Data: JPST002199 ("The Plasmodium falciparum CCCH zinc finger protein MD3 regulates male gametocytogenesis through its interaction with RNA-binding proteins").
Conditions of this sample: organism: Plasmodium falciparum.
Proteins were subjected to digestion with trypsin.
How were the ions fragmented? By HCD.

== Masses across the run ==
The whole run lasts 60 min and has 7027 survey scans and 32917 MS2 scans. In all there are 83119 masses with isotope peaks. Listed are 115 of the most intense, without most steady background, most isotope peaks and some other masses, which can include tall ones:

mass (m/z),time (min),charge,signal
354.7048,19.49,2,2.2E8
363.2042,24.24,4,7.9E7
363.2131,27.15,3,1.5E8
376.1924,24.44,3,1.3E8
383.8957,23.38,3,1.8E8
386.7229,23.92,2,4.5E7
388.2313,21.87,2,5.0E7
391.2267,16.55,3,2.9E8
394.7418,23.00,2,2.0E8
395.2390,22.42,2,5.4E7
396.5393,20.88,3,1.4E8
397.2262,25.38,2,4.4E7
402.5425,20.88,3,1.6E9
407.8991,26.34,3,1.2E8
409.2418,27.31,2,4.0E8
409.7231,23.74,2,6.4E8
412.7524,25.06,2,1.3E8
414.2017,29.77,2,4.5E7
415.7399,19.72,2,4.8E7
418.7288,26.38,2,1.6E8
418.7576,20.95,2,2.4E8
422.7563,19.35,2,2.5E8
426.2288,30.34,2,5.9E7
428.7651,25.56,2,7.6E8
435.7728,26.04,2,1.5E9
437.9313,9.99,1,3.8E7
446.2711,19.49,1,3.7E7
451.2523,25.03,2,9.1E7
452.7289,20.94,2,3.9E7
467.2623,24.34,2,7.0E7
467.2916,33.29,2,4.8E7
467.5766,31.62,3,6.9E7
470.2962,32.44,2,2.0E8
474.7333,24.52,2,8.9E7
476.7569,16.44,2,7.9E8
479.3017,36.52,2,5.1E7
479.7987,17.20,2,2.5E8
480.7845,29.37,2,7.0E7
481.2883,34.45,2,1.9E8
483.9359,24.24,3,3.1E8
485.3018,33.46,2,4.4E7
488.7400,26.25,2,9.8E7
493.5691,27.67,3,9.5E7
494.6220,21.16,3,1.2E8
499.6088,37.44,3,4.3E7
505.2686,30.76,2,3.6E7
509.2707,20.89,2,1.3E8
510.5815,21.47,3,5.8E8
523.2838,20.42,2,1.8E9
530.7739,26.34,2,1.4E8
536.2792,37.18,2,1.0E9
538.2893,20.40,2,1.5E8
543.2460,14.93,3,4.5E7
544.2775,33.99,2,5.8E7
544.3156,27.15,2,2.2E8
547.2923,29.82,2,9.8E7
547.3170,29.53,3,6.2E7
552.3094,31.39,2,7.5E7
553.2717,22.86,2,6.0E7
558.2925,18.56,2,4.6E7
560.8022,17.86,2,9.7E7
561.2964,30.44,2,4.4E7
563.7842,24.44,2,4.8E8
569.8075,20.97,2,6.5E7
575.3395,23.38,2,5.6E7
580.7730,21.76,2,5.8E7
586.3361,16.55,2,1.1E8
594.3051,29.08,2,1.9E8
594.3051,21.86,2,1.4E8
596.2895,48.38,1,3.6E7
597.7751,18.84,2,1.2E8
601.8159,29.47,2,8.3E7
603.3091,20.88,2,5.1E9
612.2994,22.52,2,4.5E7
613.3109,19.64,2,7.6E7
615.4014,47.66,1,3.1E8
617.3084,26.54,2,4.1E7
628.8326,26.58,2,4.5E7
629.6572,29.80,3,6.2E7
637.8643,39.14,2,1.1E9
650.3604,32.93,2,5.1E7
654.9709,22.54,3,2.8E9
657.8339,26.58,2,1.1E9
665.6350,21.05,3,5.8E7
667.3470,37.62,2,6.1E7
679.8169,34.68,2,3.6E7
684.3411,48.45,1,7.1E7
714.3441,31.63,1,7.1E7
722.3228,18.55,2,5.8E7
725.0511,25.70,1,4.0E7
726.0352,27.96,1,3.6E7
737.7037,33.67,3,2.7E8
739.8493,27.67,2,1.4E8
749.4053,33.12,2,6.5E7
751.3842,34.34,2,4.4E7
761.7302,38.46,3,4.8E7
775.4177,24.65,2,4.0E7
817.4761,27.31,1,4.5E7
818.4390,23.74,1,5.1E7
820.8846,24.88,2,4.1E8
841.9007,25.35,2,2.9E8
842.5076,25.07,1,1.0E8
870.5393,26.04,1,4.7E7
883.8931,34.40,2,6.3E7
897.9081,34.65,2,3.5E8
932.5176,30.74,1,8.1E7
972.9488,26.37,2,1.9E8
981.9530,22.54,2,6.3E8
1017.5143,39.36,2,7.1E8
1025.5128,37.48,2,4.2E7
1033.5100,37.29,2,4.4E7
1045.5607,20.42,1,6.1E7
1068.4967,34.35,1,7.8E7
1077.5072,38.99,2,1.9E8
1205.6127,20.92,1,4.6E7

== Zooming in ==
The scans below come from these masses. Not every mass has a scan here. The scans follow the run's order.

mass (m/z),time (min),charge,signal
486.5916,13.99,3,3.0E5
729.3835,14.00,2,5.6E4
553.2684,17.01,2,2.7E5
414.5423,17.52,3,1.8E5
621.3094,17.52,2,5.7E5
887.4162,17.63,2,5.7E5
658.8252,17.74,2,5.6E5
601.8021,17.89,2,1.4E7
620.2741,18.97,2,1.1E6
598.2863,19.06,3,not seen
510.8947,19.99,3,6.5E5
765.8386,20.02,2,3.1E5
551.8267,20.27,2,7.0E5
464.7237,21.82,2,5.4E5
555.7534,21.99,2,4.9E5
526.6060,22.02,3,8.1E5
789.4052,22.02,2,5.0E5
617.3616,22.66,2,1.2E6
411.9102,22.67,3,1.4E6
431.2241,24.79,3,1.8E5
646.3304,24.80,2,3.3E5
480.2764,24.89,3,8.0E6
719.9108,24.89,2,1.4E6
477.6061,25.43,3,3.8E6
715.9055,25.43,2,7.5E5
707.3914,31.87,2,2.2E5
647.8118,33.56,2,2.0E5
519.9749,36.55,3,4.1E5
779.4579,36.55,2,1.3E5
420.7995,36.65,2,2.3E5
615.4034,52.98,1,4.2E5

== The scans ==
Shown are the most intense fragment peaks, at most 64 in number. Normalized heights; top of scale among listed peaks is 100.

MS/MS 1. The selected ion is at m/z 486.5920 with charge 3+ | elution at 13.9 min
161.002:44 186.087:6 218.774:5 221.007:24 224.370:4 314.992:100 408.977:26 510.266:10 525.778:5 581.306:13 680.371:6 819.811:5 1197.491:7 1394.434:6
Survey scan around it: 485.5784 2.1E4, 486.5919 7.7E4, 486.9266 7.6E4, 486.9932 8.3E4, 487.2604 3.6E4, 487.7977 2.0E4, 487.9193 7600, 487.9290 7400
Candidate peptides:
* ANVHNKNVAATYR, 0.90
Marked peaks: 510.27 y4, 581.31 y5, 680.37 y6, 186.09 b2

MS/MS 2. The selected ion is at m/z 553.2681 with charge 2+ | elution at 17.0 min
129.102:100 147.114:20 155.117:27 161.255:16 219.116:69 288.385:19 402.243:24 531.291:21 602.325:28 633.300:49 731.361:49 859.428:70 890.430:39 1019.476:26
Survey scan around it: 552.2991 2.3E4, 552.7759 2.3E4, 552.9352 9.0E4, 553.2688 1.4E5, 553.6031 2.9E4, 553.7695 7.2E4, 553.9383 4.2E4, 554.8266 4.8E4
Candidate peptides:
* M(+15.99)VQEAELNR, 0.99
Marked peaks: 402.24 y3, 531.29 y4, 602.33 y5, 731.36 y6, 859.43 y7, 219.12 a2

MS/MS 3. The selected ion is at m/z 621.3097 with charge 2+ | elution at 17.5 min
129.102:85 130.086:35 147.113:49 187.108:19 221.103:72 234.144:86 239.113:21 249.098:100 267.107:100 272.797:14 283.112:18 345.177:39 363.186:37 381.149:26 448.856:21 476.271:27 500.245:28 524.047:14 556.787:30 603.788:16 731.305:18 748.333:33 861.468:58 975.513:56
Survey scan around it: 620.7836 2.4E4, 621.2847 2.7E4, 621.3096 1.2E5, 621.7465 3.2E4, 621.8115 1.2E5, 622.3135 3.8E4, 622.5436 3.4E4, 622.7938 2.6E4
Candidate peptides:
* EHNGTNLIESK, 0.99
Marked peaks: 147.11 y1, 234.14 y2, 363.19 y3, 476.27 y4, 861.47 y8, 975.51 y9, 556.79 y10^2+, 267.11 b2, 381.15 b3, 129.10 y1-H2O, 130.09 y1-NH3, 345.18 y3-H2O, 249.10 b2-H2O, 748.33 b7-H2O, 239.11 a2

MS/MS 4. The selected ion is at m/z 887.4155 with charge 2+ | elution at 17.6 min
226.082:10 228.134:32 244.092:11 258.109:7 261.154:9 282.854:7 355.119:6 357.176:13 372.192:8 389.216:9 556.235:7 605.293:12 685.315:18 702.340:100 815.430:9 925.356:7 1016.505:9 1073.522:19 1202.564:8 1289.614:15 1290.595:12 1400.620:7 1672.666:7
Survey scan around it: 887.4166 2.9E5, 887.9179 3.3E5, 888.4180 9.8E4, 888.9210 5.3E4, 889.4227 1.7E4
Candidate peptides:
* INEQSEGSNLPSEQNK, 0.99
Marked peaks: 261.15 y2, 389.22 y3, 605.29 y5, 702.34 y6, 815.43 y7, 1016.51 y9, 1073.52 y10, 1202.56 y11, 1289.61 y12, 228.13 b2, 357.18 b3, 372.19 y3-NH3, 685.32 y6-NH3, 1400.62 y13-NH3, 226.08 int(NE-H2O), 244.09 int(NE), 258.11 int(EQ), 556.24 int(PSEQN)

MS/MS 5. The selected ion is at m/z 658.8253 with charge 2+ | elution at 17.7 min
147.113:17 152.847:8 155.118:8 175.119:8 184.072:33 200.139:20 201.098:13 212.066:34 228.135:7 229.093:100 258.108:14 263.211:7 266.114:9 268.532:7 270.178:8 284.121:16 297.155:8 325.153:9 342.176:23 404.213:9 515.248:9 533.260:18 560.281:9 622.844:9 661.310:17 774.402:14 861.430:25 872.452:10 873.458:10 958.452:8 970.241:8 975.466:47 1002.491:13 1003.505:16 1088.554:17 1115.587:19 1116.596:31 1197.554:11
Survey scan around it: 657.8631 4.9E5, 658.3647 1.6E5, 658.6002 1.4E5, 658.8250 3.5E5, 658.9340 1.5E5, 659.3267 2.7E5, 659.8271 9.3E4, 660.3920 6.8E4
Candidate peptides:
* NNINSLQEQEK, 0.99
Marked peaks: 147.11 y1, 404.21 y3, 533.26 y4, 661.31 y5, 774.40 y6, 861.43 y7, 975.47 y8, 1088.55 y9, 229.09 b2, 342.18 b3, 515.25 y4-H2O, 958.45 y8-NH3, 212.07 b2-NH3, 325.15 b3-NH3, 201.10 a2, 200.14 int(NI-CO), 228.14 int(NI), 258.11 int(QE)

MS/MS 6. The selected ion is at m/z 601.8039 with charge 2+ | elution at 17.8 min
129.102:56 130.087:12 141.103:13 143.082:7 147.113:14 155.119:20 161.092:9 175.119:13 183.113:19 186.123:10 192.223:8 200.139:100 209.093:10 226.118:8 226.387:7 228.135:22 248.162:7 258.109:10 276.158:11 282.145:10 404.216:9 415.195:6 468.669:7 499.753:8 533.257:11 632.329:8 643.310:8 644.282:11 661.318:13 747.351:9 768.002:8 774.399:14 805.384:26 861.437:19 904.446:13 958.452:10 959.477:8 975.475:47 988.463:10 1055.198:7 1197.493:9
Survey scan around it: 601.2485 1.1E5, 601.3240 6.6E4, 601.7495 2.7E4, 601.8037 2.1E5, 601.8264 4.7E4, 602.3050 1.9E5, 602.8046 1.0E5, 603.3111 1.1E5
Relative to scan 5, the neutral mass is about 114.04 Da lighter. Recurring here: scan 5's y1, y3, y4, y5, y6, y7 and y8. Moved by the same mass: scan 5's b3 to 228.14 (b2 here).
Candidate peptides:
* NINSLQEQEK, 0.99
Marked peaks: 147.11 y1, 276.16 y2, 404.22 y3, 533.26 y4, 661.32 y5, 774.40 y6, 861.44 y7, 975.48 y8, 228.14 b2, 129.10 y1-H2O, 130.09 y1-NH3, 643.31 y5-H2O, 644.28 y5-NH3, 958.45 y8-NH3, 200.14 a2, 258.11 int(QE)

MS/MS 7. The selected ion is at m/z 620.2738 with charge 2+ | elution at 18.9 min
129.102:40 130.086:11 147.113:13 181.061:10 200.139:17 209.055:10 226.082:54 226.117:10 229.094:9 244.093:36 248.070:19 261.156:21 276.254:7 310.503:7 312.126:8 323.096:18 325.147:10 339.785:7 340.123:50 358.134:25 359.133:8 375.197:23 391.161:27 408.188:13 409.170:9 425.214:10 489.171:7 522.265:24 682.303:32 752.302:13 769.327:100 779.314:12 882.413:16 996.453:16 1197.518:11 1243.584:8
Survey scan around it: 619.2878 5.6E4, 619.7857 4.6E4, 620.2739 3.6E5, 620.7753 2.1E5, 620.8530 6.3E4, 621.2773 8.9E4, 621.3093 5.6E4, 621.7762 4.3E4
Candidate peptides:
* ENNISC(+57.02)FNNK, 0.99
Marked peaks: 147.11 y1, 261.16 y2, 375.20 y3, 522.27 y4, 682.30 y5, 769.33 y6, 882.41 y7, 996.45 y8, 244.09 b2, 358.13 b3, 129.10 y1-H2O, 130.09 y1-NH3, 752.30 y6-NH3, 226.08 b2-H2O, 340.12 b3-H2O, 229.09 int(NN), 248.07 int(SC(+57.02))

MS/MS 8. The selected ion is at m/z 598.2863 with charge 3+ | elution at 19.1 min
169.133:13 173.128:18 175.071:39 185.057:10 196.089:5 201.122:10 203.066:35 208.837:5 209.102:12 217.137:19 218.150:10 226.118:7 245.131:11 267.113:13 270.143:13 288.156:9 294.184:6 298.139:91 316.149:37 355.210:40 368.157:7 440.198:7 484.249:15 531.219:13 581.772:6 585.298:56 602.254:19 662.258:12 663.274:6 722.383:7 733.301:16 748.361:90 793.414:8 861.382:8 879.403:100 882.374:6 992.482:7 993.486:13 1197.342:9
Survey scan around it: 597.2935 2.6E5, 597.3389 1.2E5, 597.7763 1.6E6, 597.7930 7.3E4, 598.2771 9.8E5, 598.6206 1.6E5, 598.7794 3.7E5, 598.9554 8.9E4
Candidate peptides: none found
Some peaks fit a peptide that may have been co-isolated: DSIMYTEHAK, 2+, precursor 597.78. Ions: 203.07 b2, 218.15 y2, 316.15 b3, 355.21 y3, 484.25 y4, 585.30 y5, 748.36 y6, 879.40 y7, 992.48 y8

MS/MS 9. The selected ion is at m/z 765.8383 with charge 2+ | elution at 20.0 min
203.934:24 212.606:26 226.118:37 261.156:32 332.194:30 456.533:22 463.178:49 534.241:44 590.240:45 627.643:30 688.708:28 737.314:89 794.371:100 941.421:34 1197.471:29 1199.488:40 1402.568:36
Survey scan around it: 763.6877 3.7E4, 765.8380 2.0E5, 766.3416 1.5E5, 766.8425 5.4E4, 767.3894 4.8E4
Candidate peptides:
* KSGDSDFPYSDANK, 0.90
Marked peaks: 261.16 y2, 332.19 y3, 534.24 y5, 794.37 y7, 941.42 y8, 1402.57 y13, 590.24 b6, 737.31 b7, 1199.49 b11

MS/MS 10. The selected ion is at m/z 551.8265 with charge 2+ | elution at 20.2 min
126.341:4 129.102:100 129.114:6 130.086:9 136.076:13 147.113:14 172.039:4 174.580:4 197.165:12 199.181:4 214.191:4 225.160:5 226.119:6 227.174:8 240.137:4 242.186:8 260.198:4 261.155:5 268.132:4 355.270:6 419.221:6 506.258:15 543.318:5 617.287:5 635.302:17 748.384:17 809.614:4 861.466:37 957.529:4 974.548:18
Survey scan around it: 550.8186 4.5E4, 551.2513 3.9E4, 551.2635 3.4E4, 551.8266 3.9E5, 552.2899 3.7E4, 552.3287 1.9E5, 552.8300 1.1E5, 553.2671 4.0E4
Candidate peptides:
* KLLIESGTNK, 0.99
Marked peaks: 147.11 y1, 261.16 y2, 419.22 y4, 506.26 y5, 635.30 y6, 748.38 y7, 861.47 y8, 974.55 y9, 242.19 b2, 355.27 b3, 129.10 y1-H2O, 130.09 y1-NH3, 617.29 y6-H2O, 957.53 y9-NH3, 225.16 b2-NH3, 214.19 a2, 543.32 precursor-NH3^2+, 199.18 int(LL-CO), 227.17 int(LL)

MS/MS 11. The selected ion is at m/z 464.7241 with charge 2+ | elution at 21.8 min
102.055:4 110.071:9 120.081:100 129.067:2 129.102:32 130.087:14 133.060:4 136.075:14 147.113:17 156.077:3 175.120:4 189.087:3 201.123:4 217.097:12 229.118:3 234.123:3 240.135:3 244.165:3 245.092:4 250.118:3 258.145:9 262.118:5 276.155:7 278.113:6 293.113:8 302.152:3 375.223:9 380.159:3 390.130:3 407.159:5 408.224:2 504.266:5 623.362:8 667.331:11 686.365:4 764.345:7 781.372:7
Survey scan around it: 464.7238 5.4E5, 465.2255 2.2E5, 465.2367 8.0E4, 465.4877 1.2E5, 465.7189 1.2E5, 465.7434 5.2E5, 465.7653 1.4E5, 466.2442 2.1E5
Candidate peptides:
* FNYEVEK, 0.99
Marked peaks: 147.11 y1, 276.16 y2, 375.22 y3, 504.27 y4, 667.33 y5, 781.37 y6, 262.12 b2, 129.10 y1-H2O, 130.09 y1-NH3, 258.15 y2-H2O, 764.35 y6-NH3, 245.09 b2-NH3, 234.12 a2, 201.12 int(EV-CO), 229.12 int(EV), 250.12 int(NY-CO), 278.11 int(NY), 293.11 int(YE), 407.16 int(NYE), 102.06 immonium E, 120.08 immonium F, 136.08 immonium Y

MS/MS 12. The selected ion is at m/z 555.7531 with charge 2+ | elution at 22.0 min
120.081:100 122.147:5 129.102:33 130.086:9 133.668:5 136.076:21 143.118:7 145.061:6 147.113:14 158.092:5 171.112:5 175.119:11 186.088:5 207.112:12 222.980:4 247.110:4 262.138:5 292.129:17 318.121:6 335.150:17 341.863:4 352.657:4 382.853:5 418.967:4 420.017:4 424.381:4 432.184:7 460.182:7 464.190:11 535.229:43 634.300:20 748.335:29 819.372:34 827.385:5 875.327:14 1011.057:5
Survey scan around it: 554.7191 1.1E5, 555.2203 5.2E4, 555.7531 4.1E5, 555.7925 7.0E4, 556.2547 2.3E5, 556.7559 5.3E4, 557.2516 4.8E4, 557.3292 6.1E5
Candidate peptides:
* SGFANVAEC(+57.02)R, 0.99
Marked peaks: 175.12 y1, 335.15 y2, 464.19 y3, 535.23 y4, 634.30 y5, 748.34 y6, 819.37 y7, 145.06 b2, 292.13 b3, 158.09 y1-NH3, 318.12 y2-NH3, 460.18 b5-NH3, 143.12 int(VA-CO), 171.11 int(VA), 186.09 int(AN), 120.08 immonium F

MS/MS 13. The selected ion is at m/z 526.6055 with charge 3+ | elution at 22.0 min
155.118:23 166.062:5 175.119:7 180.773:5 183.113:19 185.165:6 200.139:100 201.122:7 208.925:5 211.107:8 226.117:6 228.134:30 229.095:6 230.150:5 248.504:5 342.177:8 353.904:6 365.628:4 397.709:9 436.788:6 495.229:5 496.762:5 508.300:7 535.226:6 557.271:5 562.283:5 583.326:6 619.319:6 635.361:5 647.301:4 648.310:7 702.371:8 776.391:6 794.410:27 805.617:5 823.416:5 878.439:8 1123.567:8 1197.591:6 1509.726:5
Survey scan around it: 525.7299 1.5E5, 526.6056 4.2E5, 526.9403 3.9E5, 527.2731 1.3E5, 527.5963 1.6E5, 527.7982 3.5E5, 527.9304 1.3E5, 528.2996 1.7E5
Candidate peptides:
* NINLNNTPNHDAIK, 0.90
Marked peaks: 583.33 y5, 794.41 y7, 397.71 y7^2+, 1123.57 y10, 562.28 y10^2+, 228.13 b2, 342.18 b3, 776.39 y7-H2O, 878.44 y8-NH3, 211.11 b2-NH3, 200.14 a2, 229.10 int(NN), 535.23 int(PNHDA), 648.31 int(PNHDAI)

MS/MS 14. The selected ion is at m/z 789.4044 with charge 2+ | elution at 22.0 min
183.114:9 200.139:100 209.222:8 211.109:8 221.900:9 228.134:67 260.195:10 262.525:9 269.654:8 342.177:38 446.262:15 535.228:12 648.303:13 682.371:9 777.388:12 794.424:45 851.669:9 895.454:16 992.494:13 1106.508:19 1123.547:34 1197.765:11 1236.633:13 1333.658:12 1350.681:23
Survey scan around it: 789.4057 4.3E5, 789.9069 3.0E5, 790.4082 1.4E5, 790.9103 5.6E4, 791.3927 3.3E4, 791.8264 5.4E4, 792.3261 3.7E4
The same neutral mass as scan 13, in a different charge state and at about the same time. Shared peaks include scan 13's b2, b3, y7 and y10.
Candidate peptides:
* NINLNNTPNHDAIK, 0.99
Marked peaks: 260.20 y2, 446.26 y4, 794.42 y7, 895.45 y8, 1123.55 y10, 1236.63 y11, 1350.68 y12, 228.13 b2, 342.18 b3, 777.39 y7-NH3, 992.49 y9-NH3, 1106.51 y10-NH3, 1333.66 y12-NH3, 211.11 b2-NH3, 200.14 a2, 535.23 int(PNHDA)

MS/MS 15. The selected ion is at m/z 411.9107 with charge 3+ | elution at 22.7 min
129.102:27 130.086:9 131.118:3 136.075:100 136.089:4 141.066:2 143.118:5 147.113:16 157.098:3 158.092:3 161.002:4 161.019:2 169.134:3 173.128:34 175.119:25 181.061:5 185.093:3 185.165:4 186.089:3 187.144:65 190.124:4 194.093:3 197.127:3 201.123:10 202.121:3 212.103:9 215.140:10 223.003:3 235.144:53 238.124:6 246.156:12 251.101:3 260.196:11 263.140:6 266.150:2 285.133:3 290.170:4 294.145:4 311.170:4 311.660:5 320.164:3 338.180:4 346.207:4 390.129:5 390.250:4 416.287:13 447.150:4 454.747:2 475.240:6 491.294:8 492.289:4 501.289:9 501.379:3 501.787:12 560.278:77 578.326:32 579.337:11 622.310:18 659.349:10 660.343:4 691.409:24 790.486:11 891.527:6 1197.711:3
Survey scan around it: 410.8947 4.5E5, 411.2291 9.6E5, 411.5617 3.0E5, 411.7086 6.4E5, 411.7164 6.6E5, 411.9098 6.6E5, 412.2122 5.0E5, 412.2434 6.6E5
Candidate peptides:
* TLQTVLSTSKR, 0.99
Marked peaks: 175.12 y1, 390.25 y3, 491.29 y4, 578.33 y5, 691.41 y6, 346.21 y6^2+, 790.49 y7, 891.53 y8, 215.14 b2, 158.09 y1-NH3, 501.29 y9-H2O^2+, 501.79 y9-NH3^2+, 197.13 b2-H2O, 187.14 a2

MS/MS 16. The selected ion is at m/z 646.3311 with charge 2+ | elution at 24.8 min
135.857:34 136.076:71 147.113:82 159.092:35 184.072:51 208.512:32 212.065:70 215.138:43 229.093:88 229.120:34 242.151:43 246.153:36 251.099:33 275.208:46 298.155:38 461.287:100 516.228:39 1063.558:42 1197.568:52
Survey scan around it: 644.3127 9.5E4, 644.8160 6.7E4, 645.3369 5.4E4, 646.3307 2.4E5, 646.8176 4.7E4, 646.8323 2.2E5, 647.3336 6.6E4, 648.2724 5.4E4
Candidate peptides:
* NNNFNNIWKK, 0.90
Marked peaks: 147.11 y1, 275.21 y2, 461.29 y3, 229.09 b2, 212.07 b2-NH3, 159.09 immonium W

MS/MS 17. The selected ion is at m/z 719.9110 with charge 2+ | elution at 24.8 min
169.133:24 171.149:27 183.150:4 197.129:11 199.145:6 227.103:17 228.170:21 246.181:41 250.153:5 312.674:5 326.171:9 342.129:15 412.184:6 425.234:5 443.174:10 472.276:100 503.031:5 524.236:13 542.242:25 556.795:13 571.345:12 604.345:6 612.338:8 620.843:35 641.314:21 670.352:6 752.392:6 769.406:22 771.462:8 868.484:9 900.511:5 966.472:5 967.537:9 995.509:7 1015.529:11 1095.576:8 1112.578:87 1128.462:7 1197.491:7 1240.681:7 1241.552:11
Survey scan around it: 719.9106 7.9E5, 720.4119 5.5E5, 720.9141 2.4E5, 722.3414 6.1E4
Candidate peptides:
* VVKPDETVVPEVK, 0.99
Marked peaks: 246.18 y2, 472.28 y4, 571.35 y5, 771.46 y7, 900.51 y8, 1015.53 y9, 1112.58 y10, 556.80 y10^2+, 1240.68 y11, 620.84 y11^2+, 199.15 b2, 769.41 b7, 868.48 b8, 967.54 b9, 228.17 y2-H2O, 612.34 y11-NH3^2+, 326.17 b6-NH3^2+, 752.39 b7-NH3, 171.15 a2, 169.13 int(VP-CO), 197.13 int(VP), 227.10 int(PE), 342.13 int(PDE), 443.17 int(PDET), 542.24 int(PDETV), 641.31 int(PDETVV)

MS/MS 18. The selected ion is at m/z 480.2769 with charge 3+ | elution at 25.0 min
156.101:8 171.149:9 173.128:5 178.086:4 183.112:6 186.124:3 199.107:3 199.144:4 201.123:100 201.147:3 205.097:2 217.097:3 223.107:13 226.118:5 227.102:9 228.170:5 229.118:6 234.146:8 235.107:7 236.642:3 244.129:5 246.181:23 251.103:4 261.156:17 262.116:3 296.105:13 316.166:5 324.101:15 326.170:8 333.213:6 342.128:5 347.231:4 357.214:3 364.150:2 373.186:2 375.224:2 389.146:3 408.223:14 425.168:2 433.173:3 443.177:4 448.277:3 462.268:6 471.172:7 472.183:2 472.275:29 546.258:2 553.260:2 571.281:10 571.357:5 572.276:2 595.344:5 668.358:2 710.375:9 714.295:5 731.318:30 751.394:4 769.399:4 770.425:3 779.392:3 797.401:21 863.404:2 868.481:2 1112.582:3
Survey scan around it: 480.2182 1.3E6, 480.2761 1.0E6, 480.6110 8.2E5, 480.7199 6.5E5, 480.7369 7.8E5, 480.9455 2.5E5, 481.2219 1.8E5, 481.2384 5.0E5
Same neutral mass as scan 17, at another charge and at about the same time. Shared peaks include that scan's b2, b8, y2, y4 and y10.
Candidate peptides:
* VVKPDETVVPEVK, 0.99
Marked peaks: 246.18 y2, 375.22 y3, 472.28 y4, 236.64 y4^2+, 1112.58 y10, 199.14 b2, 668.36 b6, 868.48 b8, 228.17 y2-H2O, 357.21 y3-H2O, 261.16 b5-H2O^2+, 326.17 b6-NH3^2+, 751.39 b7-H2O, 171.15 a2, 342.13 int(PDE), 443.18 int(PDET)
Probable co-eluting peptide: YSDFTLSK, 2+, precursor 480.74. Ions: 234.15 y2, 251.10 b2, 347.23 y3, 448.28 y4, 595.34 y5, 710.38 y6, 797.40 y7

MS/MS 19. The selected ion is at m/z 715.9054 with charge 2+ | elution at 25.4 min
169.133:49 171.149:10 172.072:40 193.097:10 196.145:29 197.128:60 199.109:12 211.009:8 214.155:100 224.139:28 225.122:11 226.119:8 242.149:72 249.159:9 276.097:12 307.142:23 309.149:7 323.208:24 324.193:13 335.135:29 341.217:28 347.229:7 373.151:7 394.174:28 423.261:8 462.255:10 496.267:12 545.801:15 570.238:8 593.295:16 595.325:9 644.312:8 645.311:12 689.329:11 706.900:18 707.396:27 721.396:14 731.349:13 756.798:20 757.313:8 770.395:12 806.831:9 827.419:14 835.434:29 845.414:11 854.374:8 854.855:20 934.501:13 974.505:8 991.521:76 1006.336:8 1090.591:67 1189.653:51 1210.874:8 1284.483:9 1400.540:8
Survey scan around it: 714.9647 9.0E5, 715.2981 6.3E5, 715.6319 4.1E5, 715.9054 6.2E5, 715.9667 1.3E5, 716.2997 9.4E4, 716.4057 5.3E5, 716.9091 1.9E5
Candidate peptides:
* QIVVGVNKMDTVK, 0.99
Marked peaks: 347.23 y3, 462.26 y4, 593.30 y5, 721.40 y6, 835.43 y7, 934.50 y8, 991.52 y9, 496.27 y9^2+, 1090.59 y10, 545.80 y10^2+, 1189.65 y11, 242.15 b2, 341.22 b3, 974.51 y9-NH3, 224.14 b2-H2O, 225.12 b2-NH3, 323.21 b3-H2O, 324.19 b3-NH3, 423.26 b4-NH3, 214.16 a2, 706.90 precursor-H2O^2+, 707.40 precursor-NH3^2+

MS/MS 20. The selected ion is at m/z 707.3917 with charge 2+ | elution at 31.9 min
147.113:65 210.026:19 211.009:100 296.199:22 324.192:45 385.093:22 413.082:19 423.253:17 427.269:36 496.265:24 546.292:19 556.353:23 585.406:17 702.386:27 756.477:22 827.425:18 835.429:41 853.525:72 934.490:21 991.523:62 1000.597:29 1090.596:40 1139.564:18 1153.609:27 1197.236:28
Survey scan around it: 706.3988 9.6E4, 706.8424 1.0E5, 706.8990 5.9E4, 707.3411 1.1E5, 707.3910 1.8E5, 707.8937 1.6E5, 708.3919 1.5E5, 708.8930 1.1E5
Against scan 19, the neutral mass is about 17.03 Da lighter. Shared peaks include that scan's y7, y8, y9, y9^2+ and y10. Shifted by that mass: that scan's b3 to 324.19.
Candidate peptides:
* (-17.03)-QIVVGVNKMDTVK, 0.90
Marked peaks: 147.11 y1, 835.43 y7, 934.49 y8, 991.52 y9, 496.27 y9^2+, 1090.60 y10, 324.19 b3, 423.25 b4, 296.20 a3

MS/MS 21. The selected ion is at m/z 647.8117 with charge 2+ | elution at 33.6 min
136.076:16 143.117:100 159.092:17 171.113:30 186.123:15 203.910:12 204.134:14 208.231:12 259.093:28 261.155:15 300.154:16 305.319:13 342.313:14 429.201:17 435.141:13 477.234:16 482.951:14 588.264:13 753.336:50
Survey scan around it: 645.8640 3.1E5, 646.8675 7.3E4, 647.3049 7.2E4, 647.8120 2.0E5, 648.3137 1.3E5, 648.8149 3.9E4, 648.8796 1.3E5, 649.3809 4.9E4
Candidate peptides:
* GIEEIFEDTNK, 0.99
Marked peaks: 261.16 y2, 477.23 y4, 753.34 y6, 171.11 b2, 300.15 b3, 429.20 b4, 588.26 y5-H2O, 143.12 a2, 259.09 int(EE)

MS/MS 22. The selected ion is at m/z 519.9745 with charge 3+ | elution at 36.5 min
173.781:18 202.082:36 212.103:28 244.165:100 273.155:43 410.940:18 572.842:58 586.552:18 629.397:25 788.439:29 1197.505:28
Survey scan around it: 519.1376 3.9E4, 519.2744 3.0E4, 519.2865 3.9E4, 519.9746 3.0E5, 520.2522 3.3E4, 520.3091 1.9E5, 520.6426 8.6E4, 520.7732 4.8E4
Candidate peptides:
* SGGVLPNIHNVLLPK, 0.90
Marked peaks: 244.17 y2, 572.84 y10^2+, 629.40 y11^2+, 202.08 b3, 212.10 int(PN)

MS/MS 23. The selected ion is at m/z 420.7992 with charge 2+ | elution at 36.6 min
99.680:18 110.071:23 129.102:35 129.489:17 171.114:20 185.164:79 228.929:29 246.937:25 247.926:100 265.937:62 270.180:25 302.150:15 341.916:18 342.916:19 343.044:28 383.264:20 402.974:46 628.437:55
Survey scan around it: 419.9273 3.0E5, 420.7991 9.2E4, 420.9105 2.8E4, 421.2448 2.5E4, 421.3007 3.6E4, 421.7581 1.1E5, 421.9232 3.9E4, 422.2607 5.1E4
Candidate peptides:
* LVGLVLVK, 0.90
Marked peaks: 628.44 y6, 270.18 b3, 383.26 b4, 129.10 y1-H2O, 185.16 a2

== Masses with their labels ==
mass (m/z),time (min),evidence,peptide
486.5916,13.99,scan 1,ANVHNKNVAATYR
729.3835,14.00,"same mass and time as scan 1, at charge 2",ANVHNKNVAATYR
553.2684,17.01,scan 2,M(+15.99)VQEAELNR
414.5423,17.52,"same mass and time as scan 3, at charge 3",EHNGTNLIESK
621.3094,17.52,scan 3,EHNGTNLIESK
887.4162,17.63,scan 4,INEQSEGSNLPSEQNK
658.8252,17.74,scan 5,NNINSLQEQEK
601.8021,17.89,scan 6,NINSLQEQEK
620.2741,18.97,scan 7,ENNISC(+57.02)FNNK
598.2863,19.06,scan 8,unknown
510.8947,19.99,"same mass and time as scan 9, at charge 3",KSGDSDFPYSDANK
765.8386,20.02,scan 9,KSGDSDFPYSDANK
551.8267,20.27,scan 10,KLLIESGTNK
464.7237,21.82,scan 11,FNYEVEK
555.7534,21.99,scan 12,SGFANVAEC(+57.02)R
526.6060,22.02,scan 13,NINLNNTPNHDAIK
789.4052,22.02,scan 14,NINLNNTPNHDAIK
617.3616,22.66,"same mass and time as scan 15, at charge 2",TLQTVLSTSKR
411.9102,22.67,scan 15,TLQTVLSTSKR
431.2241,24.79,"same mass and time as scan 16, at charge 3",NNNFNNIWKK
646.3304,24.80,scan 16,NNNFNNIWKK
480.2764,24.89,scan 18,VVKPDETVVPEVK
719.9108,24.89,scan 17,VVKPDETVVPEVK
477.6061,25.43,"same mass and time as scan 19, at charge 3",QIVVGVNKMDTVK
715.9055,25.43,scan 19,QIVVGVNKMDTVK
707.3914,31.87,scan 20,(-17.03)-QIVVGVNKMDTVK
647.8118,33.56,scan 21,GIEEIFEDTNK
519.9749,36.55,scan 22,SGGVLPNIHNVLLPK
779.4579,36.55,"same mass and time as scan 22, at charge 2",SGGVLPNIHNVLLPK
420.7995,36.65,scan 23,LVGLVLVK
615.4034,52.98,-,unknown